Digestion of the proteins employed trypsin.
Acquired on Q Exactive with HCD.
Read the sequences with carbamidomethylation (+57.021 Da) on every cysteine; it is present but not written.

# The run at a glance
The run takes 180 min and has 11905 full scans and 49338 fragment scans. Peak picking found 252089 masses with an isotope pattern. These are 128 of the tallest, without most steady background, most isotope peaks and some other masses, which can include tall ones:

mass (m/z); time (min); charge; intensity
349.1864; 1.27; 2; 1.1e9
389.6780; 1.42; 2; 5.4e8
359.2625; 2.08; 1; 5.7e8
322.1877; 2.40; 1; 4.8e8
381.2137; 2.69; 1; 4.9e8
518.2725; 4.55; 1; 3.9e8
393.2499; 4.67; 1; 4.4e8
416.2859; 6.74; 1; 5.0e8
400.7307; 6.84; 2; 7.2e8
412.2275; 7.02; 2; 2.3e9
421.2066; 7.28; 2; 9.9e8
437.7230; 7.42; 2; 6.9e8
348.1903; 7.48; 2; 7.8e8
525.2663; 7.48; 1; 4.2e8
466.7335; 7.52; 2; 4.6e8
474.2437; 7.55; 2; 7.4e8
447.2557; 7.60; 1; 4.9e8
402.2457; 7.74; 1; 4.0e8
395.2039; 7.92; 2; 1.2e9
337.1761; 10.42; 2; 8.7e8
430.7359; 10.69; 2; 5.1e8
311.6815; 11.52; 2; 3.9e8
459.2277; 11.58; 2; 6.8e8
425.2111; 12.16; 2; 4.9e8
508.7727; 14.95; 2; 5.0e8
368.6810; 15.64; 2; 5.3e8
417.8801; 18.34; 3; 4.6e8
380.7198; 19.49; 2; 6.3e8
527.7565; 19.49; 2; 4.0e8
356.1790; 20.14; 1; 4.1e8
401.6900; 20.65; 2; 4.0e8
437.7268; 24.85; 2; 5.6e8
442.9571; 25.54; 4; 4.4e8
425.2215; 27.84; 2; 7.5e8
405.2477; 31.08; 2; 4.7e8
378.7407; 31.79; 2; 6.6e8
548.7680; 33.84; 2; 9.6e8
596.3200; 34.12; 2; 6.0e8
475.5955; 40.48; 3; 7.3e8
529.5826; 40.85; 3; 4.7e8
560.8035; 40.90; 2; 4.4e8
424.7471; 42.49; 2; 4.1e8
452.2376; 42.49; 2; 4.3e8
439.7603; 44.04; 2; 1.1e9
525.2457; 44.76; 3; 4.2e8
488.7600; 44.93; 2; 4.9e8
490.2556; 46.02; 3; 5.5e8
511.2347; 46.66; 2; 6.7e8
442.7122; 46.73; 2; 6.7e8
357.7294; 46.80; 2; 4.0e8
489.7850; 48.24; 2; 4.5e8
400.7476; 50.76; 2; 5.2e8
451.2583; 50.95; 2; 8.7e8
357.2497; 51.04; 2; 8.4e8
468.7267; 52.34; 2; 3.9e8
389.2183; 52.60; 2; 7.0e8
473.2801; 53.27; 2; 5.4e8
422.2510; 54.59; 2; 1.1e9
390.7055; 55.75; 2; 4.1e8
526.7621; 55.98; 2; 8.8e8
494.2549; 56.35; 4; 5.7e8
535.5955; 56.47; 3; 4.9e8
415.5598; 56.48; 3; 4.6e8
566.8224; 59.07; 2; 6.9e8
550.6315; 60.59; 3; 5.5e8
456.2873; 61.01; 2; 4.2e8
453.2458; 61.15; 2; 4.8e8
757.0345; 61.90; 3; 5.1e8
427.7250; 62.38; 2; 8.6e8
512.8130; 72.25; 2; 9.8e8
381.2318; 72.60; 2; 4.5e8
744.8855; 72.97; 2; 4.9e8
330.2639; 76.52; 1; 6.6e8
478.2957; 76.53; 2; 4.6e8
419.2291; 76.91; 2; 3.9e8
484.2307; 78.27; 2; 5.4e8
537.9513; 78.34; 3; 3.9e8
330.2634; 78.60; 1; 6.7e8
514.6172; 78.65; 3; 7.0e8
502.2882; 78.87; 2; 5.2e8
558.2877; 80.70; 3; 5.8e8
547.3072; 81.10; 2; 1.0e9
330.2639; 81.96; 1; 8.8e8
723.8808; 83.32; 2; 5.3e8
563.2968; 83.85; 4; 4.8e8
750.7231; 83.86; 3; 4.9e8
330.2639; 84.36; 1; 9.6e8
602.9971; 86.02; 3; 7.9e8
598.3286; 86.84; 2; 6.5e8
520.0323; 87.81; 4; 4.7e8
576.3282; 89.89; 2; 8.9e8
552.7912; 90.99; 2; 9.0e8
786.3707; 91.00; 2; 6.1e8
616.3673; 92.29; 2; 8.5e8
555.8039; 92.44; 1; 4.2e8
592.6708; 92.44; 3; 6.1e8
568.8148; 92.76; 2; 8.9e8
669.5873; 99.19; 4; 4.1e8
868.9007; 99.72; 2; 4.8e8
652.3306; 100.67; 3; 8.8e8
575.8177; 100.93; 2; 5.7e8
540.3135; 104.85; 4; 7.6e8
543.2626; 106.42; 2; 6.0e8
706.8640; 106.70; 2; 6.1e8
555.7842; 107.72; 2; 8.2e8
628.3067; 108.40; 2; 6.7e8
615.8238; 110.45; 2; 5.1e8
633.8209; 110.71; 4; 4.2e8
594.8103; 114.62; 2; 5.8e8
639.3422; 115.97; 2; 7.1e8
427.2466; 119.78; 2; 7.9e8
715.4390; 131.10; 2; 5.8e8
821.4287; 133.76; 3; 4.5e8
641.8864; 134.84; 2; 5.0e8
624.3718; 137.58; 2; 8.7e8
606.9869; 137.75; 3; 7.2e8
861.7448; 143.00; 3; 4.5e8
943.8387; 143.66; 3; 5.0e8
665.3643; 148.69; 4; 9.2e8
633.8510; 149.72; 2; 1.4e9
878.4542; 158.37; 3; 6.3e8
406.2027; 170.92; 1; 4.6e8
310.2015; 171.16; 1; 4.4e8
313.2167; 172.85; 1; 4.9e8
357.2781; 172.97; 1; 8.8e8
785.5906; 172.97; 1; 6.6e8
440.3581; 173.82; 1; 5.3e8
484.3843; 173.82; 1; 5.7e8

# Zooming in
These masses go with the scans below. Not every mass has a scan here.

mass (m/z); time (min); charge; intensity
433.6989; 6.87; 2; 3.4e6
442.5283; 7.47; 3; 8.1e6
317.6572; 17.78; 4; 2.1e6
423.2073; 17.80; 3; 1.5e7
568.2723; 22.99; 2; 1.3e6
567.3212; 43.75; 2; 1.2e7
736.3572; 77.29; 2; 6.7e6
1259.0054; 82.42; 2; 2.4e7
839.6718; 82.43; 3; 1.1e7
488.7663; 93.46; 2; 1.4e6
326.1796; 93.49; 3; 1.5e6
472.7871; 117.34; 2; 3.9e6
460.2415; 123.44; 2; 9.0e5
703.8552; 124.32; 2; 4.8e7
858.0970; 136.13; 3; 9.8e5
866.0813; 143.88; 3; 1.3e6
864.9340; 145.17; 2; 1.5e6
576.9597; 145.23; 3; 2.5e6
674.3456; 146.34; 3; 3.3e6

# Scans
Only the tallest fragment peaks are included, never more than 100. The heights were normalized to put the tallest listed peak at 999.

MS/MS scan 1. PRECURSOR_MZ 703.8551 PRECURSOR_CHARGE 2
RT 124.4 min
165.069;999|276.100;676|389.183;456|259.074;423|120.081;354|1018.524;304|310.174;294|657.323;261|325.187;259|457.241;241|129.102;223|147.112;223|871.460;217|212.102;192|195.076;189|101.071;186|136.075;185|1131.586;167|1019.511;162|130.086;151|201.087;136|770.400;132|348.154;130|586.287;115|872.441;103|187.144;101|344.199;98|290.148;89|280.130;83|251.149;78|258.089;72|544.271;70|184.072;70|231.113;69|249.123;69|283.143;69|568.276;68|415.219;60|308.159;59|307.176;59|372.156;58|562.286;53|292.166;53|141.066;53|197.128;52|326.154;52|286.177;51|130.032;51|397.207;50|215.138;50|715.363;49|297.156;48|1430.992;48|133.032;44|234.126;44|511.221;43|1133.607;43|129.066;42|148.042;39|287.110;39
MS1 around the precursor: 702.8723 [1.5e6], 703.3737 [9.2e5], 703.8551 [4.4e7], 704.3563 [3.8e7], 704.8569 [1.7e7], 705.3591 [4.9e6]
Best hit: no reliable match

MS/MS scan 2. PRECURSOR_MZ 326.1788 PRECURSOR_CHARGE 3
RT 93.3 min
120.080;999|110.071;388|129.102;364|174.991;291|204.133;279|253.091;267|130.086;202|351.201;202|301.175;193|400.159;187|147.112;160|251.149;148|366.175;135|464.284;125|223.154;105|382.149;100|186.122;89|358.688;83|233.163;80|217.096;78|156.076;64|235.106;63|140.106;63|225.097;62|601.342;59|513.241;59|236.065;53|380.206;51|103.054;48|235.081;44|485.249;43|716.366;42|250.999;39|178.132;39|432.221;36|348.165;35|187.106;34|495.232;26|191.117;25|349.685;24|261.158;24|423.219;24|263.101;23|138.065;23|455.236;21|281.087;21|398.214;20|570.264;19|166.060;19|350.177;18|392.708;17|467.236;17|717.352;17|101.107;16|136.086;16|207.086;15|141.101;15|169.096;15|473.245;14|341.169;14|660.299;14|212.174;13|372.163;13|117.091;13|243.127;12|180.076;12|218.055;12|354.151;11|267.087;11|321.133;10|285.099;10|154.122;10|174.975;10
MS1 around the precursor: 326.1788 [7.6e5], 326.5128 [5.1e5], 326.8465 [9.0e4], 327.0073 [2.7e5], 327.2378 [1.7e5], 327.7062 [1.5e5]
Best hit: LFDHLFGK (99%)
Interpreted peaks: 101.107 imm. K, 110.071 imm. H, 120.080 imm. F, 129.102 y1-H2O, 130.086 y1-NH3, 147.112 y1, 186.122 y2-H2O, 187.106 y2-NH3, 204.133 y2, 223.154 int(HL-CO), 225.097 int(DH-CO), 233.163 a2, 235.106 int(FD-CO), 251.149 int(HL), 253.091 int(DH), 261.158 b2, 263.101 int(FD), 301.175 y5 2+, 349.685 y6-H2O 2+, 350.177 y6-NH3 2+, 351.201 y3, 358.688 y6 2+, 366.175 int(DHL), 398.214 int(HLF), 400.159 int(FDH), 423.219 y7-H2O 2+, 432.221 y7 2+, 455.236 int(HLFG), 464.284 y4, 485.249 a4, 495.232 b4-H2O, 513.241 b4, 601.342 y5, 716.366 y6

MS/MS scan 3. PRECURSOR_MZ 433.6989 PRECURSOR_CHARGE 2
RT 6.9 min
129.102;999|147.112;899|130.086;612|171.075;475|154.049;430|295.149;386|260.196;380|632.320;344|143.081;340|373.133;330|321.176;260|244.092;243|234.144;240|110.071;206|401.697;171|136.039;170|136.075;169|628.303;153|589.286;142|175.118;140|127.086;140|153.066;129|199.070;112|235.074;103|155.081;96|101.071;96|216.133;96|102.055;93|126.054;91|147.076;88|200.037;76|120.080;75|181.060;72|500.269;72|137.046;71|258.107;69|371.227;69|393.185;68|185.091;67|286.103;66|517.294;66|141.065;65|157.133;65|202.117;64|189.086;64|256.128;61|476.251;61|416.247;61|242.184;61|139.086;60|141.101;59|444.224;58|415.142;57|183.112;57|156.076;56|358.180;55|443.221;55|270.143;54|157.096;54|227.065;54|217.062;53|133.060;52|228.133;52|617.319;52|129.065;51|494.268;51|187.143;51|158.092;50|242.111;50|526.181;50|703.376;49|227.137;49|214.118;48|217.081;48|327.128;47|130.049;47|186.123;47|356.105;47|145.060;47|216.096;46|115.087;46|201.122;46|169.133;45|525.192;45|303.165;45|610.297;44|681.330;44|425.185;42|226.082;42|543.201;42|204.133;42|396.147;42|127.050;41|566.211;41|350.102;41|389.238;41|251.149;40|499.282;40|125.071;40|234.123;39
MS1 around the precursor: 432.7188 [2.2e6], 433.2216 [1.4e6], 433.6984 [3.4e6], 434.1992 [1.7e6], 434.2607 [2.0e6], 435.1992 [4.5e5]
Best hit: SM(ox)DQEIK (99%)
Interpreted peaks: 101.071 imm. Q, 102.055 imm. E, 129.102 y1-H2O, 130.086 y1-NH3, 147.112 y1, 171.075 b2-CH4SO, 217.062 b2-H2O, 235.074 b2, 242.184 y2-H2O, 260.196 y2, 286.103 b3-CH4SO, 350.102 b3, 371.227 y3-H2O, 373.133 int(DQE), 389.238 y3, 401.697 precursor-CH4SO 2+, 425.185 precursor-NH3 2+, 499.282 y4-H2O, 500.269 y4-NH3, 517.294 y4, 543.201 b5-CH4SO, 632.320 y5

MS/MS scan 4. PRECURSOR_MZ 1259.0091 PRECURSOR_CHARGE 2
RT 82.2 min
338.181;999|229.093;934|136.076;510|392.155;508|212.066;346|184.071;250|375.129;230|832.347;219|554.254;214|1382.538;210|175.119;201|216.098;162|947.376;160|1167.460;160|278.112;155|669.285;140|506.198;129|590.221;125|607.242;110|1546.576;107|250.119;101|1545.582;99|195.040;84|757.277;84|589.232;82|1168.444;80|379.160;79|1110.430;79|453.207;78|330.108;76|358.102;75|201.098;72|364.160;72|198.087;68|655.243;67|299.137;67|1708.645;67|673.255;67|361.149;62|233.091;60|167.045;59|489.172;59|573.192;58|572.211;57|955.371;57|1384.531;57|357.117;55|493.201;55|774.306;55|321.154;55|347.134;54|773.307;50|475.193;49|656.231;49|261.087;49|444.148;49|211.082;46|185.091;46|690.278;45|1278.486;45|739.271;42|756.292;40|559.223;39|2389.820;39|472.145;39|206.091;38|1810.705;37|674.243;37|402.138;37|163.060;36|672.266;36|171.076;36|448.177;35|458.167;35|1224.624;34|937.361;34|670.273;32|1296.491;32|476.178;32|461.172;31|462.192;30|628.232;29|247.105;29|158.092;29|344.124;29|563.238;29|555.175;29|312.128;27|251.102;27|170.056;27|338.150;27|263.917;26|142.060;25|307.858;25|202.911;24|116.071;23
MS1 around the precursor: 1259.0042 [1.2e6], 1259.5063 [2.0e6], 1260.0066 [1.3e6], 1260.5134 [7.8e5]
Best hit: NNYNTTTYYSQGYDYDTDYR (99%)
Interpreted peaks: 136.076 imm. Y, 158.092 y1-NH3, 175.119 y1, 198.087 int(NT-H2O), 201.098 a2, 211.082 b2-H2O, 212.066 b2-NH3, 216.098 int(NT), 229.093 b2, 233.091 int(YS-H2O), 250.119 int(NY-CO), 251.102 int(YS), 278.112 int(NY), 321.154 y2-NH3, 338.181 y2, 361.149 int(YNT-H2O), 364.160 a3, 375.129 b3-NH3, 379.160 int(YNT), 392.155 b3, 453.207 y3, 489.172 b4-NH3, 493.201 int(NYNT), 506.198 b4, 554.254 y4, 589.232 b5-H2O, 590.221 b5-NH3, 607.242 b5, 669.285 y5, 690.278 b6-H2O, 773.307 y12 2+, 832.347 y6, 947.376 y7, 955.371 b8-NH3, 1110.430 y8, 1167.460 y9, 1278.486 y10-NH3, 1382.538 y11, 1545.582 y12, 1546.576 y12 13C, 1708.645 y13

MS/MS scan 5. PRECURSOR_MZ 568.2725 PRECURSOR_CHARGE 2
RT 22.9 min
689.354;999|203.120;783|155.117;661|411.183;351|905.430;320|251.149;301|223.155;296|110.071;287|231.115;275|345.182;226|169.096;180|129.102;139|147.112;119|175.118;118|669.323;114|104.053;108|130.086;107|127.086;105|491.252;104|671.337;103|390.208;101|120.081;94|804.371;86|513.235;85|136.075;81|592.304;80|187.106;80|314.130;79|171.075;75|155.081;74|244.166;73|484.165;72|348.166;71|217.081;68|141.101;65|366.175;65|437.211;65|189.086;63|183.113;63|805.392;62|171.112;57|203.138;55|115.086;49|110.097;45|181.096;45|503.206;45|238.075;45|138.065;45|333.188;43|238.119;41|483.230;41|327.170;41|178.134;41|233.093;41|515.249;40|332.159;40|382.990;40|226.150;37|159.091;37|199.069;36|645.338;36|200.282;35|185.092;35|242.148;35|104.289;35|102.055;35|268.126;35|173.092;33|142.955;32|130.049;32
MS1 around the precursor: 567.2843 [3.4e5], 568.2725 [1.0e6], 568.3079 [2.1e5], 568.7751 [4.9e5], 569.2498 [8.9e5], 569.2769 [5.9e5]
Best hit: VMTDPTTGASR (99%)
Interpreted peaks: 104.053 imm. M, 175.118 y1, 189.086 int(TD-CO), 199.069 int(TD-H2O), 203.120 a2, 217.081 int(TD), 231.115 b2, 233.093 int(MT), 332.159 b3, 333.188 y3, 345.182 y7 2+, 390.208 y4, 491.252 y5, 592.304 y6, 671.337 y7-H2O, 689.354 y7, 804.371 y8, 905.430 y9

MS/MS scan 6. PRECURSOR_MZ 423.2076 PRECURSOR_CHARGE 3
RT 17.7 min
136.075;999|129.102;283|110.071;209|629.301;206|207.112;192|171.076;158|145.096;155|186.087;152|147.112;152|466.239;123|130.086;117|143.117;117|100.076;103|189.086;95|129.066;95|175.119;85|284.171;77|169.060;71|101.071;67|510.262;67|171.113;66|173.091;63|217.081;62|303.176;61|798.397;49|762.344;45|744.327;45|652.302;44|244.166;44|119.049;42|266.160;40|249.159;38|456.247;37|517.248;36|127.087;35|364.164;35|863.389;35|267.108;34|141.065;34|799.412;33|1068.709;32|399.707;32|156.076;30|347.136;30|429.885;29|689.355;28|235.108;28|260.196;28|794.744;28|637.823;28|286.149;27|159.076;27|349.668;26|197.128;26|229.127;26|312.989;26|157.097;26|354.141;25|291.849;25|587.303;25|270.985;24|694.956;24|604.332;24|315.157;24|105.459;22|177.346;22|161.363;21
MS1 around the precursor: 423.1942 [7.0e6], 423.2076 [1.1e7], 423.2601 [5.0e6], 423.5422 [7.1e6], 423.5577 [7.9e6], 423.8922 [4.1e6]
Best hit: YAGLTDHPEHK (90%)
Interpreted peaks: 110.071 imm. H, 129.102 y1-H2O, 130.086 y1-NH3, 136.075 imm. Y, 147.112 y1, 207.112 y3 2+, 235.108 b2, 266.160 y2-H2O, 284.171 y2, 315.157 y5-H2O 2+, 354.141 int(TDH), 510.262 y4, 517.248 y9 2+, 629.301 y5-H2O, 744.327 y6-H2O, 762.344 y6, 863.389 y7

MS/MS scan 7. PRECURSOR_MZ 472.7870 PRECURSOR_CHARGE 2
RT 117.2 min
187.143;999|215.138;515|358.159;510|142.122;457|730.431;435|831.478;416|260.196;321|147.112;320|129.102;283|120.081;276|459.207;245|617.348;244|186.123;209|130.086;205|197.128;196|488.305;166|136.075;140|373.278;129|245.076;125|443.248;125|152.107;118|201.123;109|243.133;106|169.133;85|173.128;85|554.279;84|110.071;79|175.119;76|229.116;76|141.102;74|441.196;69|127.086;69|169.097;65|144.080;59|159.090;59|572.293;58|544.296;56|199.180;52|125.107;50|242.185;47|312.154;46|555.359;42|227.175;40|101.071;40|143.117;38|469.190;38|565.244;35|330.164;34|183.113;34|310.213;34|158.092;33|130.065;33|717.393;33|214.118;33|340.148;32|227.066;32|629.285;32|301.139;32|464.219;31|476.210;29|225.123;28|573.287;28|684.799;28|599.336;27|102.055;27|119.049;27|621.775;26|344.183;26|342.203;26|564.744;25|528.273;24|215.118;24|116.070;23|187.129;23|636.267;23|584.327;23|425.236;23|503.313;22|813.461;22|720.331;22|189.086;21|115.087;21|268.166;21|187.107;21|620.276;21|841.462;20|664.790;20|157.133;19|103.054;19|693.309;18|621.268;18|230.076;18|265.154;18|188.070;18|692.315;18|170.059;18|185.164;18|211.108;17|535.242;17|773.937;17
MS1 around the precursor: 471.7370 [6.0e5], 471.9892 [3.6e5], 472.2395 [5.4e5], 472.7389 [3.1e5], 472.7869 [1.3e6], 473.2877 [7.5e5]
Best hit: ITIEDILK (99%)
Interpreted peaks: 102.055 imm. E, 129.102 y1-H2O, 130.086 y1-NH3, 147.112 y1, 187.143 a2, 197.128 b2-H2O, 199.180 int(IL-CO), 201.123 int(DI-CO), 215.138 b2, 225.123 int(IE-H2O), 227.066 int(ED-H2O), 227.175 int(IL), 229.116 int(DI), 242.185 y2-H2O, 243.133 int(IE), 245.076 int(ED), 260.196 y2, 310.213 b3-H2O, 340.148 int(IED-H2O), 342.203 int(DIL), 358.159 int(IED), 373.278 y3, 459.207 int(TIED), 488.305 y4, 544.296 a5, 554.279 b5-H2O, 572.293 b5, 599.336 y5-H2O, 617.348 y5, 730.431 y6, 813.461 y7-H2O, 831.478 y7

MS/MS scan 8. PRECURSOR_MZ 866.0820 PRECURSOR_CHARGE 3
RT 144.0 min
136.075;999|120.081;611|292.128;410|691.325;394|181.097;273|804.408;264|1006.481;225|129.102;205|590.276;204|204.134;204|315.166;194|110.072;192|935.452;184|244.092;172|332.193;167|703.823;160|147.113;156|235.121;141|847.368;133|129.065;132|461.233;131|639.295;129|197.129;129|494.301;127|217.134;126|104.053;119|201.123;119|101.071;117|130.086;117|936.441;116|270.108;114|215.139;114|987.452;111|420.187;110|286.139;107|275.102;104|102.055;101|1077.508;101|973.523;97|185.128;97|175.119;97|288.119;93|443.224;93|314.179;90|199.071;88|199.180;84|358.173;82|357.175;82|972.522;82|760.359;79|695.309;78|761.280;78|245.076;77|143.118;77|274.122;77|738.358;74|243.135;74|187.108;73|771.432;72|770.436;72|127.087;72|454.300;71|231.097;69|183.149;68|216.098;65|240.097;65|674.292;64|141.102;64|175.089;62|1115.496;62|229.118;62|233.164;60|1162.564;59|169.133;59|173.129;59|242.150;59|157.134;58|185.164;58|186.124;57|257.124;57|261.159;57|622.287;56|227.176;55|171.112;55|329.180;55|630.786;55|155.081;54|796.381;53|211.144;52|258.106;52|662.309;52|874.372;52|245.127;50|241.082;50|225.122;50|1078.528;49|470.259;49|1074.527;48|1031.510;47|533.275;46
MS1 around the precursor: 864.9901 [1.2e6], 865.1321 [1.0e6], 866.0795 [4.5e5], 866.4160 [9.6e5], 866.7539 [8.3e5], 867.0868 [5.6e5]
Best hit: YQQLIRDNMDELAAMLTEEQGK (99%)
Interpreted peaks: 101.071 imm. Q, 102.055 imm. E, 104.053 imm. M, 129.102 y1-H2O, 130.086 y1-NH3, 136.075 imm. Y, 147.113 y1, 157.134 int(LA-CO), 185.128 int(LA), 186.124 y2-H2O, 187.108 y2-NH3, 197.129 int(LT-H2O), 199.180 int(LI-CO), 204.134 y2, 215.139 int(LT), 225.122 int(EL-H2O), 227.176 int(LI), 231.097 int(TE), 240.097 int(EQ-H2O), 242.150 int(QL), 243.135 int(EL), 245.076 int(DE), 257.124 int(QQ), 258.106 int(EQ), 274.122 b2-H2O, 275.102 b2-NH3, 292.128 b2, 314.179 y3-H2O, 315.166 y3-NH3, 332.193 y3, 420.187 b3, 443.224 y4-H2O, 461.233 y4, 533.275 b4, 590.276 y5, 630.786 b10-NH3 2+, 639.295 b10 2+, 674.292 y6-NH3, 691.325 y6, 695.309 b11-NH3 2+, 703.823 b11 2+, 760.359 b12 2+, 804.408 y7, 935.452 y8, 1006.481 y9, 1031.510 b8, 1077.508 y10, 1162.564 b9

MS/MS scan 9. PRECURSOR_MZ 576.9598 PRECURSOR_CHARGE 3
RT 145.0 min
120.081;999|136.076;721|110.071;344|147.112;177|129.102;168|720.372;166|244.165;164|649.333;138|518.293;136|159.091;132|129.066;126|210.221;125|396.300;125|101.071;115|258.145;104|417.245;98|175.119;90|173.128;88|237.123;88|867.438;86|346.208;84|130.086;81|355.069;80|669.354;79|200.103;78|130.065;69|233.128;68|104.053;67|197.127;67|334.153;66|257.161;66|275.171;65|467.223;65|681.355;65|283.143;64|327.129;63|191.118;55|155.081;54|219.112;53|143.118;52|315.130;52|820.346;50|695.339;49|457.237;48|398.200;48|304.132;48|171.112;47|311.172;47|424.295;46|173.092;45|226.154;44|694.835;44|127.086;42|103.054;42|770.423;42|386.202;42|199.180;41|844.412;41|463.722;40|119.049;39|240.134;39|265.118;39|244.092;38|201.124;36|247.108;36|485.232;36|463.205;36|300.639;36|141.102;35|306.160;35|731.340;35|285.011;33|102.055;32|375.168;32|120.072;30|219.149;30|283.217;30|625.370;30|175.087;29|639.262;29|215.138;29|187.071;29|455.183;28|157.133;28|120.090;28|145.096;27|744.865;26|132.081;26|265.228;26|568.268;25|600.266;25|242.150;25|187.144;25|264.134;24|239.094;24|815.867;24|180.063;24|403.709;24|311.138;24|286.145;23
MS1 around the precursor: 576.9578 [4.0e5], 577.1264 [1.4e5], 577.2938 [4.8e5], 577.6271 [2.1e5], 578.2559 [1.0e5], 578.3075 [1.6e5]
Best hit: AGADGILTYFAMTAAQK (99%)
Interpreted peaks: 101.071 a2, 104.053 imm. M, 120.081 imm. F, 129.066 b2, 129.102 y1-H2O, 130.086 y1-NH3, 136.076 imm. Y, 143.118 int(GI-CO), 145.096 int(TA-CO), 147.112 y1, 155.081 int(TA-H2O), 171.112 int(GI), 173.092 int(TA), 187.071 int(AD), 187.144 int(LT-CO), 191.118 int(FA-CO), 197.127 int(LT-H2O), 200.103 b3, 215.138 int(LT), 219.112 int(FA), 237.123 int(TY-CO), 244.092 int(GAD), 247.108 int(TY-H2O), 257.161 y2-H2O, 258.145 y2-NH3, 265.118 int(TY), 275.171 y2, 283.143 int(YF-CO), 304.132 int(AMT), 311.138 int(YF), 315.130 b4, 346.208 y3, 375.168 int(AMTA), 417.245 y4, 457.237 a6, 467.223 b6-H2O, 485.232 b6, 518.293 y5, 649.333 y6, 681.355 b8-H2O, 720.372 y7, 844.412 b9-H2O, 867.438 y8

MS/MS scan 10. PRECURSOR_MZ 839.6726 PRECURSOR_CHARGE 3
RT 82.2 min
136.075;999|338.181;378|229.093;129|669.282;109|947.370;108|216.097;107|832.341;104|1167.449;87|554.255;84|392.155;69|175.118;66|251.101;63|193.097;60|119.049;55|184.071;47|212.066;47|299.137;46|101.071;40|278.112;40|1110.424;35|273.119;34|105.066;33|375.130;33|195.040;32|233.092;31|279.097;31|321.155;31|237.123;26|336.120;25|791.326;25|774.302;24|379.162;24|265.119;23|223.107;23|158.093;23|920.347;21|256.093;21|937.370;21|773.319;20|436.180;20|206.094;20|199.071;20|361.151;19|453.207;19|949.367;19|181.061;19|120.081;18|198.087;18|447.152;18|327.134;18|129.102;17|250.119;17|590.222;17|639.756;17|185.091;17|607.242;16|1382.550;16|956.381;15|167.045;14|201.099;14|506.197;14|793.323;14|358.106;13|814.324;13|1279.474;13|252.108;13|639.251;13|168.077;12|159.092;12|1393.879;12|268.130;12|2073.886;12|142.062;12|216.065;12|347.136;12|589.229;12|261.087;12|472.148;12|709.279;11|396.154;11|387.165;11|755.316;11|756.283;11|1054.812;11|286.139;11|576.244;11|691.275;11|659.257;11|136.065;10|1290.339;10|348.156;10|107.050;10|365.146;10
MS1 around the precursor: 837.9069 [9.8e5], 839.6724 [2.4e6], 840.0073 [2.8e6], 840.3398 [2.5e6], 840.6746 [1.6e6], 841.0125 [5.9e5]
Same neutral mass as scan 4, in a different charge state and at about the same time. Shared peaks include scan 4's y3, y4, y5, y6, y7, y8, y9 and y11.
Best hit: NNYNTTTYYSQGYDYDTDYR (99%)
Interpreted peaks: 101.071 imm. Q, 136.075 imm. Y, 158.093 y1-NH3, 175.118 y1, 198.087 int(NT-H2O), 201.099 a2, 212.066 b2-NH3, 216.097 int(NT), 223.107 int(YS-CO), 229.093 b2, 233.092 int(YS-H2O), 237.123 int(TY-CO), 250.119 int(NY-CO), 251.101 int(YS), 265.119 int(TY), 273.119 int(SQG), 278.112 int(NY), 279.097 int(YD), 299.137 int(YY-CO), 321.155 y2-NH3, 327.134 int(YY), 336.120 int(GYD), 338.181 y2, 361.151 int(YNT-H2O), 375.130 b3-NH3, 379.162 int(YNT), 392.155 b3, 436.180 y3-NH3, 453.207 y3, 506.197 b4, 554.255 y4, 589.229 b5-H2O, 590.222 b5-NH3, 607.242 b5, 639.251 y10-H2O 2+, 639.756 y10-H2O 2+ 13C, 669.282 y5, 691.275 b6-NH3, 791.326 b7-H2O, 814.324 y6-H2O, 832.341 y6, 947.370 y7, 1110.424 y8, 1167.449 y9, 1382.550 y11

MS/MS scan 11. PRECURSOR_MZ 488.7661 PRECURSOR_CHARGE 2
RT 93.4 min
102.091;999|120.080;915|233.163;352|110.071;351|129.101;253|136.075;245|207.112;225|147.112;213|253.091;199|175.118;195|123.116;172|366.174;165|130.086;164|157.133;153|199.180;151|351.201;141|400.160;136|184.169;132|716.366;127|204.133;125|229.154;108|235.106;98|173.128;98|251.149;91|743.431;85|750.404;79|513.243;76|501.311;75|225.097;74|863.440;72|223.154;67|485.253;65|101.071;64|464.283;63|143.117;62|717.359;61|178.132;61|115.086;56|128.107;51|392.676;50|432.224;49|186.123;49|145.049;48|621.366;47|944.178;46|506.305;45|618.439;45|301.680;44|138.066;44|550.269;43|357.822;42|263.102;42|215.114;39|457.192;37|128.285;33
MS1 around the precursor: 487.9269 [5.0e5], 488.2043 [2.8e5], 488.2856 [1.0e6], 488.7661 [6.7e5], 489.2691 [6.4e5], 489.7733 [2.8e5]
Same neutral mass as scan 2, at another charge and at about the same time. Recurring here: that scan's b4, y1, y2, y3, y4, y6 and y7 2+.
Best hit: LFDHLFGK (99%)
Interpreted peaks: 110.071 imm. H, 120.080 imm. F, 129.101 y1-H2O, 130.086 y1-NH3, 147.112 y1, 186.123 y2-H2O, 204.133 y2, 233.163 a2, 351.201 y3, 366.174 int(DHL), 400.160 int(FDH), 432.224 y7 2+, 464.283 y4, 513.243 b4, 716.366 y6, 863.440 y7

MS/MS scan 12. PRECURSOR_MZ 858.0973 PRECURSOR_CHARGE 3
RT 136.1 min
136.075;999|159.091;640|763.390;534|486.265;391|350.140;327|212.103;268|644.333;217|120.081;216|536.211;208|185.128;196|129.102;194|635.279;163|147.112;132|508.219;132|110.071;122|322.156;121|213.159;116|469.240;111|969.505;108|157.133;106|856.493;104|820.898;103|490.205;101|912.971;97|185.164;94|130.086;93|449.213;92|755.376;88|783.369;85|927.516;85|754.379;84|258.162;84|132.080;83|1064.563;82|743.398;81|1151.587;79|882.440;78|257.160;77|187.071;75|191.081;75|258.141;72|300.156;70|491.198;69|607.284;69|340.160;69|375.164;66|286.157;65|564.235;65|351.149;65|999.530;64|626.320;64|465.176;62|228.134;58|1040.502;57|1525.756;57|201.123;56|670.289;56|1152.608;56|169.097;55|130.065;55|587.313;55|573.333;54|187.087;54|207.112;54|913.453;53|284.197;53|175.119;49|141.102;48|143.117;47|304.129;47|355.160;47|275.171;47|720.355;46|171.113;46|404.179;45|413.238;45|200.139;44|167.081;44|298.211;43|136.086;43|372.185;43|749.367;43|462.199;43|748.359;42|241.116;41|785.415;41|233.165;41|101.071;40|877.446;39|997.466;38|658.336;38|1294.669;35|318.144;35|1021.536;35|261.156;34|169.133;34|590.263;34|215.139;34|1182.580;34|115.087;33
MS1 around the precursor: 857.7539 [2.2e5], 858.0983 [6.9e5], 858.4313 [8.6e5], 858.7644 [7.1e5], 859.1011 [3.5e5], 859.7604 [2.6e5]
Best hit: ADYWVLALDPNYSHALVGTPNQK (99%)
Interpreted peaks: 101.071 imm. Q, 110.071 imm. H, 129.102 y1-H2O, 130.086 y1-NH3, 136.075 imm. Y, 147.112 y1, 157.133 int(LA-CO), 159.091 imm. W, 185.128 int(LA), 185.164 int(VL-CO), 187.071 b2, 212.103 int(PN), 213.159 int(VL), 257.160 y2-H2O, 258.141 y2-NH3, 275.171 y2, 284.197 int(VLA), 298.211 int(LAL), 300.156 int(ALD), 340.160 int(PNQ), 350.140 b3, 372.185 y3-NH3, 375.164 int(PNY), 413.238 int(LALD), 449.213 int(YWV), 462.199 int(PNYS), 465.176 int(DYW), 469.240 y4-NH3, 486.265 y4, 508.219 a4, 536.211 b4, 587.313 y5, 607.284 a5, 626.320 y6-H2O, 635.279 b5, 644.333 y6, 670.289 int(PNYSHA), 743.398 y7, 748.359 b6, 754.379 y14-H2O 2+, 763.390 y14 2+, 820.898 y15 2+, 856.493 y8, 877.446 y16 2+, 912.971 y17 2+, 927.516 y9, 969.505 y18 2+, 1064.563 y10, 1525.756 y14

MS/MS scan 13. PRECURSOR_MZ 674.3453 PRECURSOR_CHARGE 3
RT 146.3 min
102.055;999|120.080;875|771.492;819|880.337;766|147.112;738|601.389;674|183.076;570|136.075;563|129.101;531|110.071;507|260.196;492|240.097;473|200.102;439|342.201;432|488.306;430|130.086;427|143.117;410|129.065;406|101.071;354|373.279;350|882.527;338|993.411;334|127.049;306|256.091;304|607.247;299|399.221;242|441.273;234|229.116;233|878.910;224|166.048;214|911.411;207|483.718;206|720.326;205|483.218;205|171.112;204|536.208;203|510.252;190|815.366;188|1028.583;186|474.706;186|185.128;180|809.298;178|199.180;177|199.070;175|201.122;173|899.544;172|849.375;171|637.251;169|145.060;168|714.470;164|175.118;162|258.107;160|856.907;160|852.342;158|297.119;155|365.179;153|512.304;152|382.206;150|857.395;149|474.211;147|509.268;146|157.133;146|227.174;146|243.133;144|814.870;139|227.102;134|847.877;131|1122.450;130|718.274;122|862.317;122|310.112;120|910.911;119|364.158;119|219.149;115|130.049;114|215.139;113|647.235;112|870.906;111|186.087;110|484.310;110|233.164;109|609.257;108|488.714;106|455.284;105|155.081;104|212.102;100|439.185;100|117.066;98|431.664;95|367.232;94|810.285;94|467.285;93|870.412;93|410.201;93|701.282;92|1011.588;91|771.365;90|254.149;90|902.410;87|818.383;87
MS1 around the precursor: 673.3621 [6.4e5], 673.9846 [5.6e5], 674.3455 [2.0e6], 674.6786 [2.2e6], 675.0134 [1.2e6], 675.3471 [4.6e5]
Best hit: GSEPEHGDAIEQGILDLLK (99%)
Interpreted peaks: 101.071 imm. Q, 102.055 imm. E, 110.071 imm. H, 117.066 a2, 127.049 b2-H2O, 129.101 y1-H2O, 130.086 y1-NH3, 145.060 b2, 147.112 y1, 256.091 b3-H2O, 260.196 y2, 310.112 int(HGD), 342.201 int(ILD), 364.158 int(PEH), 373.279 y3, 399.221 int(GILD), 431.664 b9-H2O 2+, 441.273 y8-H2O 2+, 455.284 int(ILDL), 488.306 y4, 536.208 int(PEHGD), 601.389 y5, 607.247 int(PEHGDA), 609.257 a6, 637.251 b6, 714.470 y6, 771.492 y7, 809.298 b8, 852.342 a9, 862.317 b9-H2O, 880.337 b9, 882.527 y8-NH3, 899.544 y8, 993.411 b10, 1028.583 y9, 1122.450 b11

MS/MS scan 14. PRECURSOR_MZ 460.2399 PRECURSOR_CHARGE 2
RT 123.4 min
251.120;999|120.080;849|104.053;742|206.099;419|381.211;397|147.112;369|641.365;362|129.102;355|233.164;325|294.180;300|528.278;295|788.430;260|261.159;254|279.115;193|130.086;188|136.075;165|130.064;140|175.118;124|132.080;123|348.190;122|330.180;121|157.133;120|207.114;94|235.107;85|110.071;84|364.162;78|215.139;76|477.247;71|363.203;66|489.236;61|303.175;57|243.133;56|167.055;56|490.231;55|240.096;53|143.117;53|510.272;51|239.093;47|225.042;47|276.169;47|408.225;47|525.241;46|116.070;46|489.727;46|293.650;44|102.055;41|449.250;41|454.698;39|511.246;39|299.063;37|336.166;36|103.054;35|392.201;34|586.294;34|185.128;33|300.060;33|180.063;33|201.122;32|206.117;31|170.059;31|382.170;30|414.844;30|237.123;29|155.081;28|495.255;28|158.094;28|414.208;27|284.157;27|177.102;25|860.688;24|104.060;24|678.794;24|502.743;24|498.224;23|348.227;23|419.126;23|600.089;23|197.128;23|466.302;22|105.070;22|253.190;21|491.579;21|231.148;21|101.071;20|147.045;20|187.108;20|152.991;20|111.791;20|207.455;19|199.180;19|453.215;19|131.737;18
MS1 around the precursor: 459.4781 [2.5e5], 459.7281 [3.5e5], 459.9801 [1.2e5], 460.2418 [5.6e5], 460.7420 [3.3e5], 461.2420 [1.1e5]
Best hit: unidentified

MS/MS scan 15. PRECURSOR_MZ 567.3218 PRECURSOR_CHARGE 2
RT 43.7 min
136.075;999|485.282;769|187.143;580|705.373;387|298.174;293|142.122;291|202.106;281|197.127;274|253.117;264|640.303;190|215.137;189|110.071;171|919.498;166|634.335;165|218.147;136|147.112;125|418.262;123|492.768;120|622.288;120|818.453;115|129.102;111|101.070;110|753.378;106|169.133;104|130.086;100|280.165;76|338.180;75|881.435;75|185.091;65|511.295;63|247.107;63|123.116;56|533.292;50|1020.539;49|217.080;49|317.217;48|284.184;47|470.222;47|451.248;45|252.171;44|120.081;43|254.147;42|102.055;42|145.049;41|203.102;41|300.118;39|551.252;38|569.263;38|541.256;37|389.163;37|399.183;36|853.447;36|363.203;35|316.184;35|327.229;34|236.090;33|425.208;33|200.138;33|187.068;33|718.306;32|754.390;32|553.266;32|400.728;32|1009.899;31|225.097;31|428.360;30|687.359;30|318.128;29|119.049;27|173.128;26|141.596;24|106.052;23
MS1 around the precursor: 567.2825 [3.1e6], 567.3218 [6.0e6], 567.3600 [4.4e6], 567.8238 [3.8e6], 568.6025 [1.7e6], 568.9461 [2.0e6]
Best hit: ITTLATDTVAK (99%)
Interpreted peaks: 129.102 y1-H2O, 130.086 y1-NH3, 147.112 y1, 187.143 a2, 197.127 b2-H2O, 200.138 y2-H2O, 215.137 b2, 218.147 y2, 298.174 b3-H2O, 300.118 int(TDT-H2O), 316.184 b3, 317.217 y3, 318.128 int(TDT), 389.163 int(ATDT), 400.728 y8-H2O 2+, 418.262 y4, 451.248 y9-H2O 2+, 533.292 y5, 634.335 y6, 687.359 y7-H2O, 705.373 y7, 818.453 y8, 919.498 y9, 1020.539 y10

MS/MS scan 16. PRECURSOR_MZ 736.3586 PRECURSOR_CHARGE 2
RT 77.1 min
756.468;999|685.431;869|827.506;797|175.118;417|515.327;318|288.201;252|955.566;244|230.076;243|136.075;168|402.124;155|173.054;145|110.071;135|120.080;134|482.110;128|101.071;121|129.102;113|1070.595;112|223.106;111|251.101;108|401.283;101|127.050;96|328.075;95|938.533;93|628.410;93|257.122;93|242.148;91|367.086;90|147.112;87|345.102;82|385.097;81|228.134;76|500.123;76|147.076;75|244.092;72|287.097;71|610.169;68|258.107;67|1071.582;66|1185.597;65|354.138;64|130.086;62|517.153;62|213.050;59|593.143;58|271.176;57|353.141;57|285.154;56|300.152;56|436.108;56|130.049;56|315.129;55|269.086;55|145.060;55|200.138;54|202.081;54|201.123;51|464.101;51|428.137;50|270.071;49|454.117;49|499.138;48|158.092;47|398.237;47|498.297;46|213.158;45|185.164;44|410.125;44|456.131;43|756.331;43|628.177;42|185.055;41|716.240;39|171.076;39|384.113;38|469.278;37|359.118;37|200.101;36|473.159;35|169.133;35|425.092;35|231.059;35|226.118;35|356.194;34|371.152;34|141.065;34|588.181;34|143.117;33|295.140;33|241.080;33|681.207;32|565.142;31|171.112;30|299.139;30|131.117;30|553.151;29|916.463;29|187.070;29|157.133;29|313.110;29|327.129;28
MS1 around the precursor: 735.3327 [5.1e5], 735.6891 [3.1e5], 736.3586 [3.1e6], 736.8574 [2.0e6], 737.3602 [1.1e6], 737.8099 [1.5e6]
Best hit: GDNDDQAAGINILR (99%)
Interpreted peaks: 101.071 imm. Q, 143.117 int(GI-CO), 145.060 a2, 158.092 y1-NH3, 171.112 int(GI), 173.054 b2, 175.118 y1, 200.101 int(QA), 200.138 int(IN-CO), 202.081 int(DN-CO), 228.134 int(IN), 230.076 int(DN), 231.059 int(DD), 242.148 int(AGI), 244.092 int(DQ), 269.086 b3-H2O, 270.071 b3-NH3, 271.176 y2-NH3, 285.154 int(GIN), 287.097 b3, 288.201 y2, 315.129 int(DQA), 345.102 int(DND), 356.194 int(AGIN), 359.118 int(DDQ), 384.113 b4-H2O, 385.097 b4-NH3, 398.237 int(GINI), 401.283 y3, 402.124 b4, 473.159 int(NDDQ), 498.297 y4-NH3, 499.138 b5-H2O, 500.123 b5-NH3, 515.327 y4, 517.153 b5, 628.177 b6-NH3, 628.410 y5, 685.431 y6, 716.240 b7, 756.468 y7, 827.506 y8, 938.533 y9-NH3, 955.566 y9, 1070.595 y10

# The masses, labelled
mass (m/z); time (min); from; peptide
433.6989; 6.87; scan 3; SM(ox)DQEIK
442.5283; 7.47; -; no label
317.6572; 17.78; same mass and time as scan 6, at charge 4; YAGLTDHPEHK
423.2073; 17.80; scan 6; YAGLTDHPEHK
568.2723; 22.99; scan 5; VMTDPTTGASR
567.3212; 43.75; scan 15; ITTLATDTVAK
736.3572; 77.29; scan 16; GDNDDQAAGINILR
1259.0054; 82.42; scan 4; NNYNTTTYYSQGYDYDTDYR
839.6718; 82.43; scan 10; NNYNTTTYYSQGYDYDTDYR
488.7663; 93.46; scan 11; LFDHLFGK
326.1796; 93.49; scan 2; LFDHLFGK
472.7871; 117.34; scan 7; ITIEDILK
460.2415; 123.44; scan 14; no label
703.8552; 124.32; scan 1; no label
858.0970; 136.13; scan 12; ADYWVLALDPNYSHALVGTPNQK
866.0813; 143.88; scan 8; YQQLIRDNMDELAAMLTEEQGK
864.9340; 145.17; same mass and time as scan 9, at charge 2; AGADGILTYFAMTAAQK
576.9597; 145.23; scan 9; AGADGILTYFAMTAAQK
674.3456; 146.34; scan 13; GSEPEHGDAIEQGILDLLK